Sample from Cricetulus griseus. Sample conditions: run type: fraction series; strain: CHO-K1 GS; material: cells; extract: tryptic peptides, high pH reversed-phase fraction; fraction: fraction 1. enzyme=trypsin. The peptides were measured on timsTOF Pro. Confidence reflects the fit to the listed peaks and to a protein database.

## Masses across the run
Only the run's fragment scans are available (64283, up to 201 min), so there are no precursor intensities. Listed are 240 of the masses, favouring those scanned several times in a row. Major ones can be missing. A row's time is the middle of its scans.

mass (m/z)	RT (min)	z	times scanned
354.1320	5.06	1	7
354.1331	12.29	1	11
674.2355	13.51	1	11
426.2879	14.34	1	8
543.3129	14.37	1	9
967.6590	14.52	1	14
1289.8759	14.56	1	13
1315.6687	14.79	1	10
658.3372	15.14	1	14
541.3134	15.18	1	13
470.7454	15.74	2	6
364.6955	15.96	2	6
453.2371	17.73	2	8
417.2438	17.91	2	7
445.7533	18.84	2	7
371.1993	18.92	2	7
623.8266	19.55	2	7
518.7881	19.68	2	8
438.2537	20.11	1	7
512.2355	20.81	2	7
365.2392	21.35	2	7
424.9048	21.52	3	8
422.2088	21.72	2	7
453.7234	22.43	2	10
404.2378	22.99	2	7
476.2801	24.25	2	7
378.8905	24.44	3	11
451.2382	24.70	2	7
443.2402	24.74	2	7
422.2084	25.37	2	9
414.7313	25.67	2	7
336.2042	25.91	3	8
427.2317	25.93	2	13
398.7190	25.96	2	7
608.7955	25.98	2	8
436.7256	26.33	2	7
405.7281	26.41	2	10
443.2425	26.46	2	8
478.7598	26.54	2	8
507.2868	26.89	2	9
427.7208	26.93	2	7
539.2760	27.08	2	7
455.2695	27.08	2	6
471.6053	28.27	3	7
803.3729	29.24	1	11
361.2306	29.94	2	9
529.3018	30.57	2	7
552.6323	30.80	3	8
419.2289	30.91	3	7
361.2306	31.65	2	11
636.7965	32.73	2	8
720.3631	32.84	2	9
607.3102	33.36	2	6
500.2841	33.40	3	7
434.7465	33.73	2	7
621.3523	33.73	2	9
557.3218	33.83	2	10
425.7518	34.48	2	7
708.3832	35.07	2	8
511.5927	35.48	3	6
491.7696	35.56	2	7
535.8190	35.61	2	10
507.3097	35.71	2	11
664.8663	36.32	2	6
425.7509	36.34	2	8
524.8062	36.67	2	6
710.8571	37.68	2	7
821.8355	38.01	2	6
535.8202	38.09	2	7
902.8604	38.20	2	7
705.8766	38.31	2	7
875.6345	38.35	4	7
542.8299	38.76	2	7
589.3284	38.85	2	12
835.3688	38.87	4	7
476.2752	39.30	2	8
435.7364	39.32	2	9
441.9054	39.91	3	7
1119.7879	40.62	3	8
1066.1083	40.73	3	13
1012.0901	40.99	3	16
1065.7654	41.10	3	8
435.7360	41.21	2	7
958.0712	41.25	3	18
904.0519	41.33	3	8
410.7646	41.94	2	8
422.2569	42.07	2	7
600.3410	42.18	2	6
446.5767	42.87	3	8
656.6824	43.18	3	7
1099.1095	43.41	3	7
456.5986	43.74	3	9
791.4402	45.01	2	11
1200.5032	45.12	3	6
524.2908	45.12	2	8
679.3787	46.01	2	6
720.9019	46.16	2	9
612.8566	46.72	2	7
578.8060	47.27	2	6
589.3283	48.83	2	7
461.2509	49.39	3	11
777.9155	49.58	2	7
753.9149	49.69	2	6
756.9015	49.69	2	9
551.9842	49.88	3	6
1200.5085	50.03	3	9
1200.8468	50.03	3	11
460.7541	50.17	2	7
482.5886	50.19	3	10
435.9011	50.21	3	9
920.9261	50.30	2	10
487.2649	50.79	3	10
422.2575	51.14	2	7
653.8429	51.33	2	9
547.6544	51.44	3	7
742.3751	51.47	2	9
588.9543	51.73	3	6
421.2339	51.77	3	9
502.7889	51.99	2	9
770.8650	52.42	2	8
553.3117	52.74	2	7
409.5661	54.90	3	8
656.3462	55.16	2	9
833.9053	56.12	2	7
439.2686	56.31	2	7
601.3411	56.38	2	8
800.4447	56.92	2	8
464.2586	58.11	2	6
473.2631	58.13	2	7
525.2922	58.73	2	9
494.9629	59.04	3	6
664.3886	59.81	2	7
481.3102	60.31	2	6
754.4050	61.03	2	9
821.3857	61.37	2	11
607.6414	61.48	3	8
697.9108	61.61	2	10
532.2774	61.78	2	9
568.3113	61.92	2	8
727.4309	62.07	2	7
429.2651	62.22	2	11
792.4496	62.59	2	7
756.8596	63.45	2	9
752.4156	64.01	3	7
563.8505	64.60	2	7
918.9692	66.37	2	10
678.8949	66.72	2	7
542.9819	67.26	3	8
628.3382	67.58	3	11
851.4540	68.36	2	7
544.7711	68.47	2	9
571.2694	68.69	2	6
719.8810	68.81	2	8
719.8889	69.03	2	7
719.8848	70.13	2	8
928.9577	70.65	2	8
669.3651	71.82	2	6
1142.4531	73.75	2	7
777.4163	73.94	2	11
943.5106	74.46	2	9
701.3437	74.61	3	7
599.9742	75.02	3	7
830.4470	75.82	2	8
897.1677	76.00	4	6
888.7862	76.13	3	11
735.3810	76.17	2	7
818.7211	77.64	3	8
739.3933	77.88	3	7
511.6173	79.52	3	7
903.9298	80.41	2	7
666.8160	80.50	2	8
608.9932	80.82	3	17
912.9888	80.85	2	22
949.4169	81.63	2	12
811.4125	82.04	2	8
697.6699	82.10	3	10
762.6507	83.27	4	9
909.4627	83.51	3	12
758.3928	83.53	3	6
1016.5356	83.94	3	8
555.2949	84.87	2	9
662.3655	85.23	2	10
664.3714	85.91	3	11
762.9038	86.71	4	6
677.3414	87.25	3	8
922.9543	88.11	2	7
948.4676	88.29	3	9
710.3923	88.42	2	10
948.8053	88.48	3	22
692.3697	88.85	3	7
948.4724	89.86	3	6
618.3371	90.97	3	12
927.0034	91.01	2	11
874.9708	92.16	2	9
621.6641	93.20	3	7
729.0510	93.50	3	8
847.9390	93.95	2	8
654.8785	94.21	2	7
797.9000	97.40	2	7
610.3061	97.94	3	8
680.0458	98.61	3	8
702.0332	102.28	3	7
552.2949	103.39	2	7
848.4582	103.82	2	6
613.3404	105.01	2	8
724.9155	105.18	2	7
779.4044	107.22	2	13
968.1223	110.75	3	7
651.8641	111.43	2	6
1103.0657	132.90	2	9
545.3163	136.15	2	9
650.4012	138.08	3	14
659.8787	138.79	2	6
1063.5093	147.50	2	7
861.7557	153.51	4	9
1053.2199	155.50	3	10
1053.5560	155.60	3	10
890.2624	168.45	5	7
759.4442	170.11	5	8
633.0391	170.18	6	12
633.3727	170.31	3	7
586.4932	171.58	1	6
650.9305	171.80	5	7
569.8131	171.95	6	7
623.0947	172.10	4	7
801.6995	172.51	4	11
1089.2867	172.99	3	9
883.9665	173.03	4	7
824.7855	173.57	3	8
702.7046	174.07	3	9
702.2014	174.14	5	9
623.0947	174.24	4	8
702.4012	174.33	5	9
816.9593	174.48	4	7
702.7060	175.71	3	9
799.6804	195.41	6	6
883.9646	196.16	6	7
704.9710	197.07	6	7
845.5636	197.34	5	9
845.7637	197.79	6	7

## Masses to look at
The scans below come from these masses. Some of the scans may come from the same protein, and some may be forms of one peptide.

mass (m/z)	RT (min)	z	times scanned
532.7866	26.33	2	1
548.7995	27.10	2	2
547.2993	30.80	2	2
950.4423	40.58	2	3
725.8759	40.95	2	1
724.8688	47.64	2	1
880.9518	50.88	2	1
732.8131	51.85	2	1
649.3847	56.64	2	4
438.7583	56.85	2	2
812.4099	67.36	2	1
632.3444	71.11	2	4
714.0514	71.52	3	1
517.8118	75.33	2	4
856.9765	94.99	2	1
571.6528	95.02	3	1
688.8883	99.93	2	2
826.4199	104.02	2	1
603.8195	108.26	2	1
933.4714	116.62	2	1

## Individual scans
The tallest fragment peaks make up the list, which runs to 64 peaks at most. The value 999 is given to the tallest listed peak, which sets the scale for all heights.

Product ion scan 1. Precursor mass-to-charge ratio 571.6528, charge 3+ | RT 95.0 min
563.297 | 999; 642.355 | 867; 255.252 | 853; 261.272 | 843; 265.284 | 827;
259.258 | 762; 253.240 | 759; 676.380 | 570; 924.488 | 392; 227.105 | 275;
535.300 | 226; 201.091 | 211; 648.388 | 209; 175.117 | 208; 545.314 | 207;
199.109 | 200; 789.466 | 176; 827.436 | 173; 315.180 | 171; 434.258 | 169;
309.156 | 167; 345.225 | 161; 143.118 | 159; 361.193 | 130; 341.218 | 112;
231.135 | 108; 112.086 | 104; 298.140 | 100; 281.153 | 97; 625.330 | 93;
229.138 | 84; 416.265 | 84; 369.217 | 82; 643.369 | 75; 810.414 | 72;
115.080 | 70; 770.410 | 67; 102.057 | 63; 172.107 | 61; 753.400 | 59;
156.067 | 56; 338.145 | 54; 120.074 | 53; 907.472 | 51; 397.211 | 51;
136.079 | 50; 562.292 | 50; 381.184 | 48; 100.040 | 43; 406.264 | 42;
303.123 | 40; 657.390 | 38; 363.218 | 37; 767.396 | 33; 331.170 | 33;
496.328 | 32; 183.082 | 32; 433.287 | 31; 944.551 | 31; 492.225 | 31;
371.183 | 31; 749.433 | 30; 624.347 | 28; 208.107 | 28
First choice: (tmtpro)-EELLPGQPEAVAR [99%]
Protein: Glutathione synthetase (Gss, G3HAP7)
Marked peaks:
y(1): 175.117
y(3): 345.225
y(4): 416.265
y(5): 545.314
y(6): 642.355
y(7): 770.410
y(8): 827.436
y(9): 924.488
b(1): 434.258
b(2): 563.297
b(3): 676.380
b(4): 789.466
y(6)-H2O: 624.347
y(6)-NH3: 625.330
y(7)-NH3: 753.400
y(8)-NH3: 810.414
y(9)-NH3: 907.472
a(1): 406.264
a(2): 535.300
a(3): 648.388
internal PEA: 298.140
R-NH3 immonium: 112.086

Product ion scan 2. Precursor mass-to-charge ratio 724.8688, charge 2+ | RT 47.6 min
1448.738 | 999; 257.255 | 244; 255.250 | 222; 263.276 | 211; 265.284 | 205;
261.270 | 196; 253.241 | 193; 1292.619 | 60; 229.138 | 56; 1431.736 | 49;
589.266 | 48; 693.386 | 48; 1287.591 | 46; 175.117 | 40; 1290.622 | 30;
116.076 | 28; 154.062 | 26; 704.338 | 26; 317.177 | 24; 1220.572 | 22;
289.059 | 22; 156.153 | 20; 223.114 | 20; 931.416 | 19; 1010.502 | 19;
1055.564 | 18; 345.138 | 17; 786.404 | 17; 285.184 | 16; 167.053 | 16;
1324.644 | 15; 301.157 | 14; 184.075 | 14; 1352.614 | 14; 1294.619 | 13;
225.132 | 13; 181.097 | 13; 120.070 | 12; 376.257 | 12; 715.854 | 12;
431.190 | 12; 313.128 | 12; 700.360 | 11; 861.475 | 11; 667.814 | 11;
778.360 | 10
First choice: (tmtpro)-AAAGLGDGGGGGER [45%]
Protein: RUN and FYVE domain-containing protein 1 (Rufy1, A0A9J7GDE4), if the peptide is right
Marked peaks:
y(1): 175.117
y(7): 589.266
y(11): 931.416
b(1): 376.257
p: 1448.738

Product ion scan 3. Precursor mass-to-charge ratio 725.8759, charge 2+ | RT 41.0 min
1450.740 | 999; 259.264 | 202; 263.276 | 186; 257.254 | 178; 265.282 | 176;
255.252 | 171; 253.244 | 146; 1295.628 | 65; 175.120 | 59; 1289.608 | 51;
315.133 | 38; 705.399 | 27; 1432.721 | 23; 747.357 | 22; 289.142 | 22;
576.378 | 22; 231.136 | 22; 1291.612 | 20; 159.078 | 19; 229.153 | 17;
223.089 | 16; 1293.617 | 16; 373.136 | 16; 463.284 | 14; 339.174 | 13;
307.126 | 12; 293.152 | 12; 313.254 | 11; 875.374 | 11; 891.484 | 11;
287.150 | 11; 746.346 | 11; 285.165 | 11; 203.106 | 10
First choice: (tmtpro)-SAIEGEQEQR [90%]
Protein: procollagen-proline 3-dioxygenase (P3h3, A0A8C2LBU3)
Marked peaks:
y(1): 175.120
y(6): 746.346
y(7): 875.374
b(2): 463.284
b(3): 576.378
b(4): 705.399
b(6): 891.484

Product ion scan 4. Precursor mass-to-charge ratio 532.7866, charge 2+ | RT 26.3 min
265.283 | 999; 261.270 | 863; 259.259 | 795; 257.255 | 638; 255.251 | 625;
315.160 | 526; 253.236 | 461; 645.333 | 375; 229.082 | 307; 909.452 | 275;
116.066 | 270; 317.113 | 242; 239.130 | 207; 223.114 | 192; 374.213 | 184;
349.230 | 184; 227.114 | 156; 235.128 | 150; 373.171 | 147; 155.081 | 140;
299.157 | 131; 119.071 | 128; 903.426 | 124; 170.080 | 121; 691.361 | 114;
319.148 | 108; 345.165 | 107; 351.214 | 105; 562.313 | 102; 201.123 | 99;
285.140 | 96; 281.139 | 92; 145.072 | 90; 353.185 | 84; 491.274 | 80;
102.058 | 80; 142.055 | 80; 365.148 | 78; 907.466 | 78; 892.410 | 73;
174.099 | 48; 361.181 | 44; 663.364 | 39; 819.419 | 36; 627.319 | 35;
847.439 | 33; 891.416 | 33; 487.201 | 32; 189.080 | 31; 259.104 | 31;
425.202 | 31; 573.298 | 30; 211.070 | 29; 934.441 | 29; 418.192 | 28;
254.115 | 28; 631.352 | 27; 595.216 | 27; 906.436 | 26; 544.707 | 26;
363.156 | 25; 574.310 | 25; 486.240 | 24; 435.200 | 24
First choice: (tmtpro)-DAAEAGAR [60%]
Protein: procollagen-proline 3-dioxygenase (P3h3, A0A8C2LBU3), if the peptide is right
Marked peaks:
y(4): 374.213
y(7): 645.333
b(2): 491.274
b(3): 562.313
b(4): 691.361
b(6): 819.419
y(5)-NH3: 486.240
y(7)-H2O: 627.319
a(4): 663.364

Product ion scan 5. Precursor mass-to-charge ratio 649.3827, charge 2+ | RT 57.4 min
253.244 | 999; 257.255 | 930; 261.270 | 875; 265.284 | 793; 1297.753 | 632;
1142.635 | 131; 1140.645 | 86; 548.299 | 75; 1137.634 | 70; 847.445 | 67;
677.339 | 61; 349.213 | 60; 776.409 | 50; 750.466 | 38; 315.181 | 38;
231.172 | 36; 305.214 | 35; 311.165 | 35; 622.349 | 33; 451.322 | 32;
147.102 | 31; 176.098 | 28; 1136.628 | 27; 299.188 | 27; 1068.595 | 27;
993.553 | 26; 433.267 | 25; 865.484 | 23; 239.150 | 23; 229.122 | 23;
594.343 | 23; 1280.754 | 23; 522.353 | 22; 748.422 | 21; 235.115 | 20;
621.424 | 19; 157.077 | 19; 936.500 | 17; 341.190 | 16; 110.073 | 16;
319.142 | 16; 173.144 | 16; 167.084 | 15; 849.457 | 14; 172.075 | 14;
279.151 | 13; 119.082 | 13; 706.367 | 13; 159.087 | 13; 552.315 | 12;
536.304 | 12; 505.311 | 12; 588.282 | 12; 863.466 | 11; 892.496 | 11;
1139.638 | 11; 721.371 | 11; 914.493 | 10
First choice: unidentified

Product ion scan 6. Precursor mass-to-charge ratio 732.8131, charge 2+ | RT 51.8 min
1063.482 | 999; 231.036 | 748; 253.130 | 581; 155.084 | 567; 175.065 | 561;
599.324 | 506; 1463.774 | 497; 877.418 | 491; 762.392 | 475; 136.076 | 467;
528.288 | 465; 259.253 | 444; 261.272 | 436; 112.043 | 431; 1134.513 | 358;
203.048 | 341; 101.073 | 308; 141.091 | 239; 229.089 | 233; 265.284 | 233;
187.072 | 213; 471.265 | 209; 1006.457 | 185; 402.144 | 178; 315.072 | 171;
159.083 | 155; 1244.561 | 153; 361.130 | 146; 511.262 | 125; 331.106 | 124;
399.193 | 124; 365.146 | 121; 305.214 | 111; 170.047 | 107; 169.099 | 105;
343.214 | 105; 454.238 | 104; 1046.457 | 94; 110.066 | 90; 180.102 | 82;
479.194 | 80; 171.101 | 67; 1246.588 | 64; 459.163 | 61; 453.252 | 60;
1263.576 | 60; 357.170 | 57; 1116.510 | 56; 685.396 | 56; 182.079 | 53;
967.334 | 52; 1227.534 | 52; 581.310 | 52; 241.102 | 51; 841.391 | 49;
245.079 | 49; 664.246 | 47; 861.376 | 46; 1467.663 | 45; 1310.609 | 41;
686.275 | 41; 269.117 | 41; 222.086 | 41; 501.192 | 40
First choice: (ac)-C(cam)QAGEDYAGPAQR [99%]
Protein: Cytoplasmic tRNA 2-thiolation protein 2 (Ctu2, A0A9J7JJH9)
Marked peaks:
y(4): 471.265
y(5): 528.288
y(6): 599.324
y(7): 762.392
y(8): 877.418
y(9): 1006.457
y(10): 1063.482
y(11): 1134.513
b(1): 203.048
b(2): 331.106
b(3): 402.144
b(4): 459.163
y(4)-NH3: 454.238
y(5)-NH3: 511.262
y(10)-NH3: 1046.457
y(11)-H2O: 1116.510
y(12)-H2O: 1244.561
internal GE: 187.072
Y immonium: 136.076

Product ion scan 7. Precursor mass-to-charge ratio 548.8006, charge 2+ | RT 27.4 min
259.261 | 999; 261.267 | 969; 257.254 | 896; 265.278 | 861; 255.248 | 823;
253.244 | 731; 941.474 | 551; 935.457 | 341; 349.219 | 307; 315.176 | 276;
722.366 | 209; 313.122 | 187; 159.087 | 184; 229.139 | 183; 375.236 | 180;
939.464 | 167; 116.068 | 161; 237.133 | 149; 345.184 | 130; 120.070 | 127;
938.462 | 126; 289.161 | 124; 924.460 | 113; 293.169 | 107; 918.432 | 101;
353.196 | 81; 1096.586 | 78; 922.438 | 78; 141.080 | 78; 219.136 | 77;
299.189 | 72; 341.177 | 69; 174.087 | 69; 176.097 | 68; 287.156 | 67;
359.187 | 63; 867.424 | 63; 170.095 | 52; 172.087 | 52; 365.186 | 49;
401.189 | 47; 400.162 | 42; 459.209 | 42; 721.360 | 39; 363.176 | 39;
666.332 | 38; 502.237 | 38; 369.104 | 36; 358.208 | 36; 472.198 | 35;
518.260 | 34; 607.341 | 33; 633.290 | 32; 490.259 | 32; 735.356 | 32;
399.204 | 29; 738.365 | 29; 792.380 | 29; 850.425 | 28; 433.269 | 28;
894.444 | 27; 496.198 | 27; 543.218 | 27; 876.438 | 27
First choice: (tmtpro)-GASSDVTR [90%]
Protein: Two pore calcium channel protein 1 (Tpcn1, A0A8C2MHC3)
Marked peaks:
y(3): 375.236
y(4): 490.259
y(7): 735.356
b(2): 433.269
b(4): 607.341
b(5): 722.366
y(3)-NH3: 358.208
y(7)-H2O++: 359.187
p: 1096.586

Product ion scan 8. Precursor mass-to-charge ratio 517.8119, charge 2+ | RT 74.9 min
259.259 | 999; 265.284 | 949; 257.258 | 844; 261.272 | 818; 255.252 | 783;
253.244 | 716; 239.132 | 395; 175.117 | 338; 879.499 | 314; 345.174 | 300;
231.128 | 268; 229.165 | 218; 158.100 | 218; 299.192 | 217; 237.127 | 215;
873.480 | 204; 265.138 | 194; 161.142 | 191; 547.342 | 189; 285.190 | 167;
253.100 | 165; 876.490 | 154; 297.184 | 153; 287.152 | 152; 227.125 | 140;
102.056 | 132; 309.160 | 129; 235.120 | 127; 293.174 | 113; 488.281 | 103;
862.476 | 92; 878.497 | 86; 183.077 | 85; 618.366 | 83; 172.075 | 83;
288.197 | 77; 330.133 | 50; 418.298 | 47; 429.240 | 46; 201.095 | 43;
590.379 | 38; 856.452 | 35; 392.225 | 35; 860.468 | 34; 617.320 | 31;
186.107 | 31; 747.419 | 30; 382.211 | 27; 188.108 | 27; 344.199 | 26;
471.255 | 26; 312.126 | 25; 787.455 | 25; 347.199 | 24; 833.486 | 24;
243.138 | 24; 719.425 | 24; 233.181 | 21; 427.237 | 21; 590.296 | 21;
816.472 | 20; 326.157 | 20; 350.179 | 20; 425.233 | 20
First choice: unknown

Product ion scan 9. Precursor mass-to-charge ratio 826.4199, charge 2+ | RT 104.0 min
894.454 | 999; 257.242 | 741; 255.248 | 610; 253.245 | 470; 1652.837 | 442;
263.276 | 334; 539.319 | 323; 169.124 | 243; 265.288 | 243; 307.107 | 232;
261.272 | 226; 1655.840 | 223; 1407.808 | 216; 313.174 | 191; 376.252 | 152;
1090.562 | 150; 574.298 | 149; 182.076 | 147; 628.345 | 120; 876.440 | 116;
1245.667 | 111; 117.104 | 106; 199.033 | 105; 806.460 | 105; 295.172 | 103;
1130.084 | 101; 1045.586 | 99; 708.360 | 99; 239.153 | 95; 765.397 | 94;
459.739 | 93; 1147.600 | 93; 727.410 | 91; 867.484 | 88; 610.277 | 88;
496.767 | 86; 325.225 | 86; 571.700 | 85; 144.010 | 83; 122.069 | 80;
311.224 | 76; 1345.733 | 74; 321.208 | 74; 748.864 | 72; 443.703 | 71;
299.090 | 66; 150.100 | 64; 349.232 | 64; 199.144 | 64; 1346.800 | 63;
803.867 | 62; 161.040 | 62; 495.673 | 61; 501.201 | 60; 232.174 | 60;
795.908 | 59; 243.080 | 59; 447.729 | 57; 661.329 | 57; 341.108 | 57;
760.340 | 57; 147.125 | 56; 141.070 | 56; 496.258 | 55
First choice: (tmtpro)-AYPEEPVGVVC(cam)Q [99%]
Protein: UDP-N-acetylhexosamine pyrophosphorylase-like protein 1 (I79_023952, G3IJB9)
Marked peaks:
y(2): 307.107
y(6): 661.329
b(1): 376.252
b(2): 539.319
b(4): 765.397
b(5): 894.454
b(7): 1090.562
b(8): 1147.600
b(10): 1345.733
b(5)-H2O: 876.440

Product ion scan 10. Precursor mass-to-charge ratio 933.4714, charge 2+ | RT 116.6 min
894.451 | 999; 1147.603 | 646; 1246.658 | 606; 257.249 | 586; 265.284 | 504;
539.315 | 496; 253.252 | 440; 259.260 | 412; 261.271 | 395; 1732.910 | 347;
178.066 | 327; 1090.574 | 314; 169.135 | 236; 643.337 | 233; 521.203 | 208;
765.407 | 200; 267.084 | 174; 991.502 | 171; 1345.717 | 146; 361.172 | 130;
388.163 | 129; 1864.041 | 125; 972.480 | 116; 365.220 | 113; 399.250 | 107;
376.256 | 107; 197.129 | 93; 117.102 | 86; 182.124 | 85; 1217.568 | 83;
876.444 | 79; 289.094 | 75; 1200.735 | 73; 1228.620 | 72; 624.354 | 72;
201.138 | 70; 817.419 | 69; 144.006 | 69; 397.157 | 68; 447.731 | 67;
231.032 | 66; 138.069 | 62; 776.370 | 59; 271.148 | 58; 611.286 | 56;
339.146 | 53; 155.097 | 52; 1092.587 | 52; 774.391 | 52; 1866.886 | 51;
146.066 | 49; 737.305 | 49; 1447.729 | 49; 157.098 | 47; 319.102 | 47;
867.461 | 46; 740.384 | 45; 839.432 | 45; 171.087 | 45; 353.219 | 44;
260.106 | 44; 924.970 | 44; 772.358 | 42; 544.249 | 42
Relative to scan 9, the neutral mass is about 214.10 Da heavier. The peaks in common include that scan's b(1), b(2), b(4), b(5), b(7), b(8) and b(10). Shifted by that mass: scan 9's y(2) to 521.203 (y(4) here).
First choice: (tmtpro)-AYPEEPVGVVC(cam)QVD [99%]
Protein: UDP-N-acetylhexosamine pyrophosphorylase-like protein 1 (I79_023952, G3IJB9)
Marked peaks:
y(3): 361.172
y(4): 521.203
y(7): 776.370
y(9): 972.480
b(1): 376.256
b(2): 539.315
b(4): 765.407
b(5): 894.451
b(6): 991.502
b(7): 1090.574
b(8): 1147.603
b(9): 1246.658
b(10): 1345.717
b(13): 1732.910
b(5)-H2O: 876.444
p-NH3++: 924.970
internal VG: 157.098
internal PV-CO: 169.135
internal PV: 197.129
internal VC(cam): 260.106
internal C(cam)Q: 289.094
internal PVGV: 353.219
internal VC(cam)Q: 388.163

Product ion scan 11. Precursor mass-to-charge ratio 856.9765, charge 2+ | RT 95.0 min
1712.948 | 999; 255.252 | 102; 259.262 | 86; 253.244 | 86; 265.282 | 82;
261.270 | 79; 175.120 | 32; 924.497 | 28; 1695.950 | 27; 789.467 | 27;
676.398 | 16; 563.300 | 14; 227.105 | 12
The same neutral mass as scan 1, in a different charge state and at about the same time. The peaks in common include scan 1's b(2), b(4), y(1) and y(9).
First choice: (tmtpro)-EELLPGQPEAVAR [90%]
Protein: Glutathione synthetase (Gss, G3HAP7)
Marked peaks:
y(1): 175.120
y(9): 924.497
b(2): 563.300
b(4): 789.467
p: 1712.948

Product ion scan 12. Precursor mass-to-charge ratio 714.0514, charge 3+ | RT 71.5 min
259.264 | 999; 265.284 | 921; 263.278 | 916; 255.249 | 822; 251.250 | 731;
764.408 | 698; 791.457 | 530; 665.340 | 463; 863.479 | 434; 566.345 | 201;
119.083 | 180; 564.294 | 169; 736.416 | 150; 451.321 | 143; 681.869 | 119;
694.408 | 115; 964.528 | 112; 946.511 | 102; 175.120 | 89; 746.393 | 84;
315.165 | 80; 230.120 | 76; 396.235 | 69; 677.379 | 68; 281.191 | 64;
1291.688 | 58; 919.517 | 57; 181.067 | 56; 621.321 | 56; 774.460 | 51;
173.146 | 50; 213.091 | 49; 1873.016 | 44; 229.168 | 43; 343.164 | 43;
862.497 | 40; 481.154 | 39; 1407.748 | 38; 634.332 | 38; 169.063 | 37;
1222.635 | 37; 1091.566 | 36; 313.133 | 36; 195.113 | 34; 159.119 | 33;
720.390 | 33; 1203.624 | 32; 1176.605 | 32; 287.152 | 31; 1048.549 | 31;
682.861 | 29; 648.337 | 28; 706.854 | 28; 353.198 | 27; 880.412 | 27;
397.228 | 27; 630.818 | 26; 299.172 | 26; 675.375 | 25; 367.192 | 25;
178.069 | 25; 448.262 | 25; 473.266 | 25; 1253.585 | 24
First choice: (tmtpro)-SGDTVVTQEGAPQDK(tmtpro) [99%]
Protein: WD repeat-containing protein 11 (Wdr11, A0A9J7FLU1)
Marked peaks:
y(1): 451.321
y(2): 566.345
y(3): 694.408
y(4): 791.457
y(4)++: 396.235
y(5): 862.497
y(6): 919.517
y(7): 1048.549
y(8): 1176.605
b(3): 564.294
b(4): 665.340
b(5): 764.408
b(6): 863.479
b(7): 964.528
y(3)-NH3: 677.379
y(9)-NH3++: 630.818
b(5)-H2O: 746.393
b(7)-H2O: 946.511
b(9)-H2O: 1203.624
a(5): 736.416

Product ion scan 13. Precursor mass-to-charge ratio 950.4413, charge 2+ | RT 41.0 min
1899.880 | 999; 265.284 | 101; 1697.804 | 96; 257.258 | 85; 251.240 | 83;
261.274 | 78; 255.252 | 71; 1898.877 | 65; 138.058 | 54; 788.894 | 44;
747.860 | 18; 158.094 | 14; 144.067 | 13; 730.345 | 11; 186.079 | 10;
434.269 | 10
First choice: no reliable match

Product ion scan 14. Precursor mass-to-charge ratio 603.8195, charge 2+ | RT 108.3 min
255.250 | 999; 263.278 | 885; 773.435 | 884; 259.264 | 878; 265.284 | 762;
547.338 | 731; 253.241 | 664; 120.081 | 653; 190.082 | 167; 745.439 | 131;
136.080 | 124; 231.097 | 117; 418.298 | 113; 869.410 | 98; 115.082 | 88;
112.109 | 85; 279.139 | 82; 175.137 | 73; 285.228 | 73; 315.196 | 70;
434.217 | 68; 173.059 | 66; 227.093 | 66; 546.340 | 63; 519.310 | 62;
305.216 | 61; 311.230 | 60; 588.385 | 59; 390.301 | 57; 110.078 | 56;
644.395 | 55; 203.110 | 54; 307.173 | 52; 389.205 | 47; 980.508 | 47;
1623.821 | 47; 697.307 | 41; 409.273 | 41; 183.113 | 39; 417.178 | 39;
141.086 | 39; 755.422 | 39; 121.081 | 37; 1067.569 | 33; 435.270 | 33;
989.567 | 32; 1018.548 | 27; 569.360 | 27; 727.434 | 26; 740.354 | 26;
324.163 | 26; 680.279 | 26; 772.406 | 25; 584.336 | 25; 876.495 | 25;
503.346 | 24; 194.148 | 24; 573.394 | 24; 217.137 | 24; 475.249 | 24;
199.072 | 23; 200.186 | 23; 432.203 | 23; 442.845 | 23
First choice: (tmtpro)-IEPEPFGN [95%]
Protein: Glutathione synthetase (Gss, G3HAP7)
Marked peaks:
y(2): 190.082
b(1): 418.298
b(2): 547.338
b(3): 644.395
b(4): 773.435
y(4)-NH3: 417.178
b(4)-H2O: 755.422
a(1): 390.301
a(4): 745.439
F immonium: 120.081
whole tag: 305.216

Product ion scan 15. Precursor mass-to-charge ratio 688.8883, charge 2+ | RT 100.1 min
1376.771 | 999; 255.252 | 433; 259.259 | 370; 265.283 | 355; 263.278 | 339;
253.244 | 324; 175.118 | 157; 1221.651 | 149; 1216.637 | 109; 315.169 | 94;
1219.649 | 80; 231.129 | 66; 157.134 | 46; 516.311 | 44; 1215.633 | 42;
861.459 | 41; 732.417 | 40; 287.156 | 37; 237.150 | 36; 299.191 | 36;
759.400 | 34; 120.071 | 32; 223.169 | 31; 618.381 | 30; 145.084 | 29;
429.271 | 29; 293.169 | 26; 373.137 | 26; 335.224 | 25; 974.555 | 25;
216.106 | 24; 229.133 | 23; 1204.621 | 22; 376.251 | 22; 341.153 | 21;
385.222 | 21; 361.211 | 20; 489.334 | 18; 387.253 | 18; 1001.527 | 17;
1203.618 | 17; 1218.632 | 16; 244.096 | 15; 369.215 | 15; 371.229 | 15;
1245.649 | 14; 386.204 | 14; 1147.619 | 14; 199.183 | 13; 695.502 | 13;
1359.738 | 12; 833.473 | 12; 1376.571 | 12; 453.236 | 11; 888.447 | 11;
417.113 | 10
First choice: (tmtpro)-AIENELLDR [90%]
Protein: Glutathione synthetase (Gss, G3HAP7)
Marked peaks:
y(1): 175.118
y(4): 516.311
y(6): 759.400
y(7): 888.447
y(8): 1001.527
b(1): 376.251
b(2): 489.334
b(3): 618.381
b(4): 732.417
b(5): 861.459
b(6): 974.555
y(3)-H2O: 385.222
y(3)-NH3: 386.204
a(5): 833.473
p: 1376.771

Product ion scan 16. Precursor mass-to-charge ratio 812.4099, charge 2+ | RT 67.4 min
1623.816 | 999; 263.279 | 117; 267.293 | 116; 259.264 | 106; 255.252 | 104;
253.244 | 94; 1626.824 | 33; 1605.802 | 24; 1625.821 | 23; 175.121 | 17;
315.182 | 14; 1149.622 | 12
First choice: (tmtpro)-NVESGEEELASR [60%]
Protein: Serine/threonine-protein phosphatase PGAM5, mitochondrial (I79_008141, G3HCD3), if the peptide is right
Marked peaks:
y(1): 175.121
y(3)-H2O: 315.182
p: 1623.816

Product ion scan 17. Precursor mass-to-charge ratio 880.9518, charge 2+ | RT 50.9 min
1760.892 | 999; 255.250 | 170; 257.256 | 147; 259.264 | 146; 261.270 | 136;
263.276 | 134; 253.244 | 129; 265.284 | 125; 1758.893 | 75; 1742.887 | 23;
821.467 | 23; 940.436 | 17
First choice: (tmtpro)-SGTEC(cam)TPGESK(tmtpro) [60%]
Protein: Disintegrin and metalloproteinase domain-containing protein 10 (Adam10, A0A9J7JMM9), if the peptide is right
Marked peaks:
y(5): 821.467
b(6): 940.436
p: 1760.892

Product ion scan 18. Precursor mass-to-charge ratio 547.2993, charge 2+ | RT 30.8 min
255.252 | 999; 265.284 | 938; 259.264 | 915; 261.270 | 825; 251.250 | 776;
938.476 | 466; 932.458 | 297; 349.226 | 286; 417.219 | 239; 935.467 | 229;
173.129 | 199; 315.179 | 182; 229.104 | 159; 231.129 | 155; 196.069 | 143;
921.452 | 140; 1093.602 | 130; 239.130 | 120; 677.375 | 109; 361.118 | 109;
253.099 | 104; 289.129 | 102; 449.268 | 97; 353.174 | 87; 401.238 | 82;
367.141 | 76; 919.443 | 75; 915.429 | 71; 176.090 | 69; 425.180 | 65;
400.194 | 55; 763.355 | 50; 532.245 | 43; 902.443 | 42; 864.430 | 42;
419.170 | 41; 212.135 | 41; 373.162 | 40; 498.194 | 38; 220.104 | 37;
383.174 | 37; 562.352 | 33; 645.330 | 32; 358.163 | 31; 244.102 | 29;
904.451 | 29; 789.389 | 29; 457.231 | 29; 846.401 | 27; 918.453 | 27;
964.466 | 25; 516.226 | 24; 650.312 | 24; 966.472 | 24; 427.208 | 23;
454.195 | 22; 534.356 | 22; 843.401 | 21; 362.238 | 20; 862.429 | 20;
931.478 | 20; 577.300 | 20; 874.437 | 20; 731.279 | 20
First choice: (tmtpro)-GSLDQNR [90%]
Protein: Glutathione synthetase (Gss, G3HAP7)
Marked peaks:
y(3): 417.219
y(4): 532.245
y(5): 645.330
b(1): 362.238
b(2): 449.268
b(3): 562.352
b(4): 677.375
y(3)-NH3: 400.194
b(6)-NH3: 902.443
a(3): 534.356

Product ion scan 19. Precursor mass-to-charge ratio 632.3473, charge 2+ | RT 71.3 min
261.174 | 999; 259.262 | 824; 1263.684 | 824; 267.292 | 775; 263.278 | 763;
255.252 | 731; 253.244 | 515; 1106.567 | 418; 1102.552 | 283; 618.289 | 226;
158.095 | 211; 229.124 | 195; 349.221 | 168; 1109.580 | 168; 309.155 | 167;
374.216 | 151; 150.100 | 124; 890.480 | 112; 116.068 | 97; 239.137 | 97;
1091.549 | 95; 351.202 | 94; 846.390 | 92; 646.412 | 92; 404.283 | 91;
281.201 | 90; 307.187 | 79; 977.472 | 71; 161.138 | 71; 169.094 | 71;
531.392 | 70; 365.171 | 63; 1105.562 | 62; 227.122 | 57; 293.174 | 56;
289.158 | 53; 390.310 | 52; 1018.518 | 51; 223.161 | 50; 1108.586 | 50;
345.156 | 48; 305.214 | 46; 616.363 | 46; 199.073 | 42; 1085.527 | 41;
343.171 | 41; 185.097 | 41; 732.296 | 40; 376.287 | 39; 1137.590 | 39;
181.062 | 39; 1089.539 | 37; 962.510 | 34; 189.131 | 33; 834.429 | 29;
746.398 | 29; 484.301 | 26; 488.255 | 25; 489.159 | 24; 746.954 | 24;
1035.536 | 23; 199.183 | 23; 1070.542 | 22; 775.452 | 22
First choice: (tmtpro)-ILDEDQAR [70%]
Protein: UDP-N-acetylhexosamine pyrophosphorylase-like protein 1 (I79_023952, G3IJB9), if the peptide is right
Marked peaks:
y(3): 374.216
y(5): 618.289
y(7): 846.390
b(2): 531.392
b(3): 646.412
b(4): 775.452
b(5): 890.480
b(6): 1018.518
y(1)-NH3: 158.095
a(1): 390.310
p: 1263.684
whole tag: 305.214

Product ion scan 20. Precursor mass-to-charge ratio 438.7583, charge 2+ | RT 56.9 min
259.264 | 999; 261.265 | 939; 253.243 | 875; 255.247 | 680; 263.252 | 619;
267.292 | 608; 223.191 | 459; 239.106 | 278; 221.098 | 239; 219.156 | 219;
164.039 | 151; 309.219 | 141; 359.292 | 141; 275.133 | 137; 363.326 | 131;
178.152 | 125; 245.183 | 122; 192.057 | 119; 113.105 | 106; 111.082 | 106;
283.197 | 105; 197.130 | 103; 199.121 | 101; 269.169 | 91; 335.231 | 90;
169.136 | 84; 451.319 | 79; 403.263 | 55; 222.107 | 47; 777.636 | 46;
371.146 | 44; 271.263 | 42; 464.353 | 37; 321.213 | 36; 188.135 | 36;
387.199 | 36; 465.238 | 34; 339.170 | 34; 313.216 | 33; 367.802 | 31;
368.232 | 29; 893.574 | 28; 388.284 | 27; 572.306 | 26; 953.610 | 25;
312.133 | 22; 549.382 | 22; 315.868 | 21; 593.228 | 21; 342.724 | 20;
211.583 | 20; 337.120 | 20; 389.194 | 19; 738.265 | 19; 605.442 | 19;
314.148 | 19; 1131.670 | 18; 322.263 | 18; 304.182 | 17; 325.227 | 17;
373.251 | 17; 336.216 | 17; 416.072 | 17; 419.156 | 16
First choice: unidentified

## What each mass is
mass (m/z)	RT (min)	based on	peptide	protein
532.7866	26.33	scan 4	(tmtpro)-DAAEAGAR (uncertain)	P3h3, if the peptide is right
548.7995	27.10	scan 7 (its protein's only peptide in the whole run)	(tmtpro)-GASSDVTR	Tpcn1 (rests on one peptide)
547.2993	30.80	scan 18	(tmtpro)-GSLDQNR	Gss
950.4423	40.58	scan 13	unknown	-
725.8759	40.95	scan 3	(tmtpro)-SAIEGEQEQR	P3h3
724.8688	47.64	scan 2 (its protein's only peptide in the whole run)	(tmtpro)-AAAGLGDGGGGGER (only a guess)	Rufy1, if the peptide is right (rests on one peptide)
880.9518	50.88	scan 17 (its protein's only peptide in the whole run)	(tmtpro)-SGTEC(cam)TPGESK(tmtpro) (uncertain)	Adam10, if the peptide is right (rests on one peptide)
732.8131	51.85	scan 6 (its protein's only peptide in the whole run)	(ac)-C(cam)QAGEDYAGPAQR	Ctu2 (rests on one peptide)
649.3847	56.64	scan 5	unknown	-
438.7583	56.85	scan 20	unknown	-
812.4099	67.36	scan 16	(tmtpro)-NVESGEEELASR (uncertain)	Serine/threonine-protein phosphatase PGAM5, mitochondrial (G3HCD3), if the peptide is right
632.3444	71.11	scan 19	(tmtpro)-ILDEDQAR (uncertain)	UDP-N-acetylhexosamine pyrophosphorylase-like protein 1 (G3IJB9), if the peptide is right
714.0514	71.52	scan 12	(tmtpro)-SGDTVVTQEGAPQDK(tmtpro)	Wdr11
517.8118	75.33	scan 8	unknown	-
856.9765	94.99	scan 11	(tmtpro)-EELLPGQPEAVAR	Gss
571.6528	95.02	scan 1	(tmtpro)-EELLPGQPEAVAR	Gss
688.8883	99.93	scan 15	(tmtpro)-AIENELLDR	Gss
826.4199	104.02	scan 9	(tmtpro)-AYPEEPVGVVC(cam)Q	UDP-N-acetylhexosamine pyrophosphorylase-like protein 1 (G3IJB9)
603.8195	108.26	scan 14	(tmtpro)-IEPEPFGN	Gss
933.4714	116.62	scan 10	(tmtpro)-AYPEEPVGVVC(cam)QVD	UDP-N-acetylhexosamine pyrophosphorylase-like protein 1 (G3IJB9)

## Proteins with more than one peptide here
- Scans 1, 11, 14, 15 and 18: 4 peptides of Glutathione synthetase (Gss, G3HAP7). These scans cover residues 222-230, 246-252, 318-330 and 401-408 of its 474 residues.
- Scans 9 and 10: 2 peptides of UDP-N-acetylhexosamine pyrophosphorylase-like protein 1 (I79_023952, G3IJB9). These scans cover residues 286-299 of its 523 residues. Scan 19 may belong here too.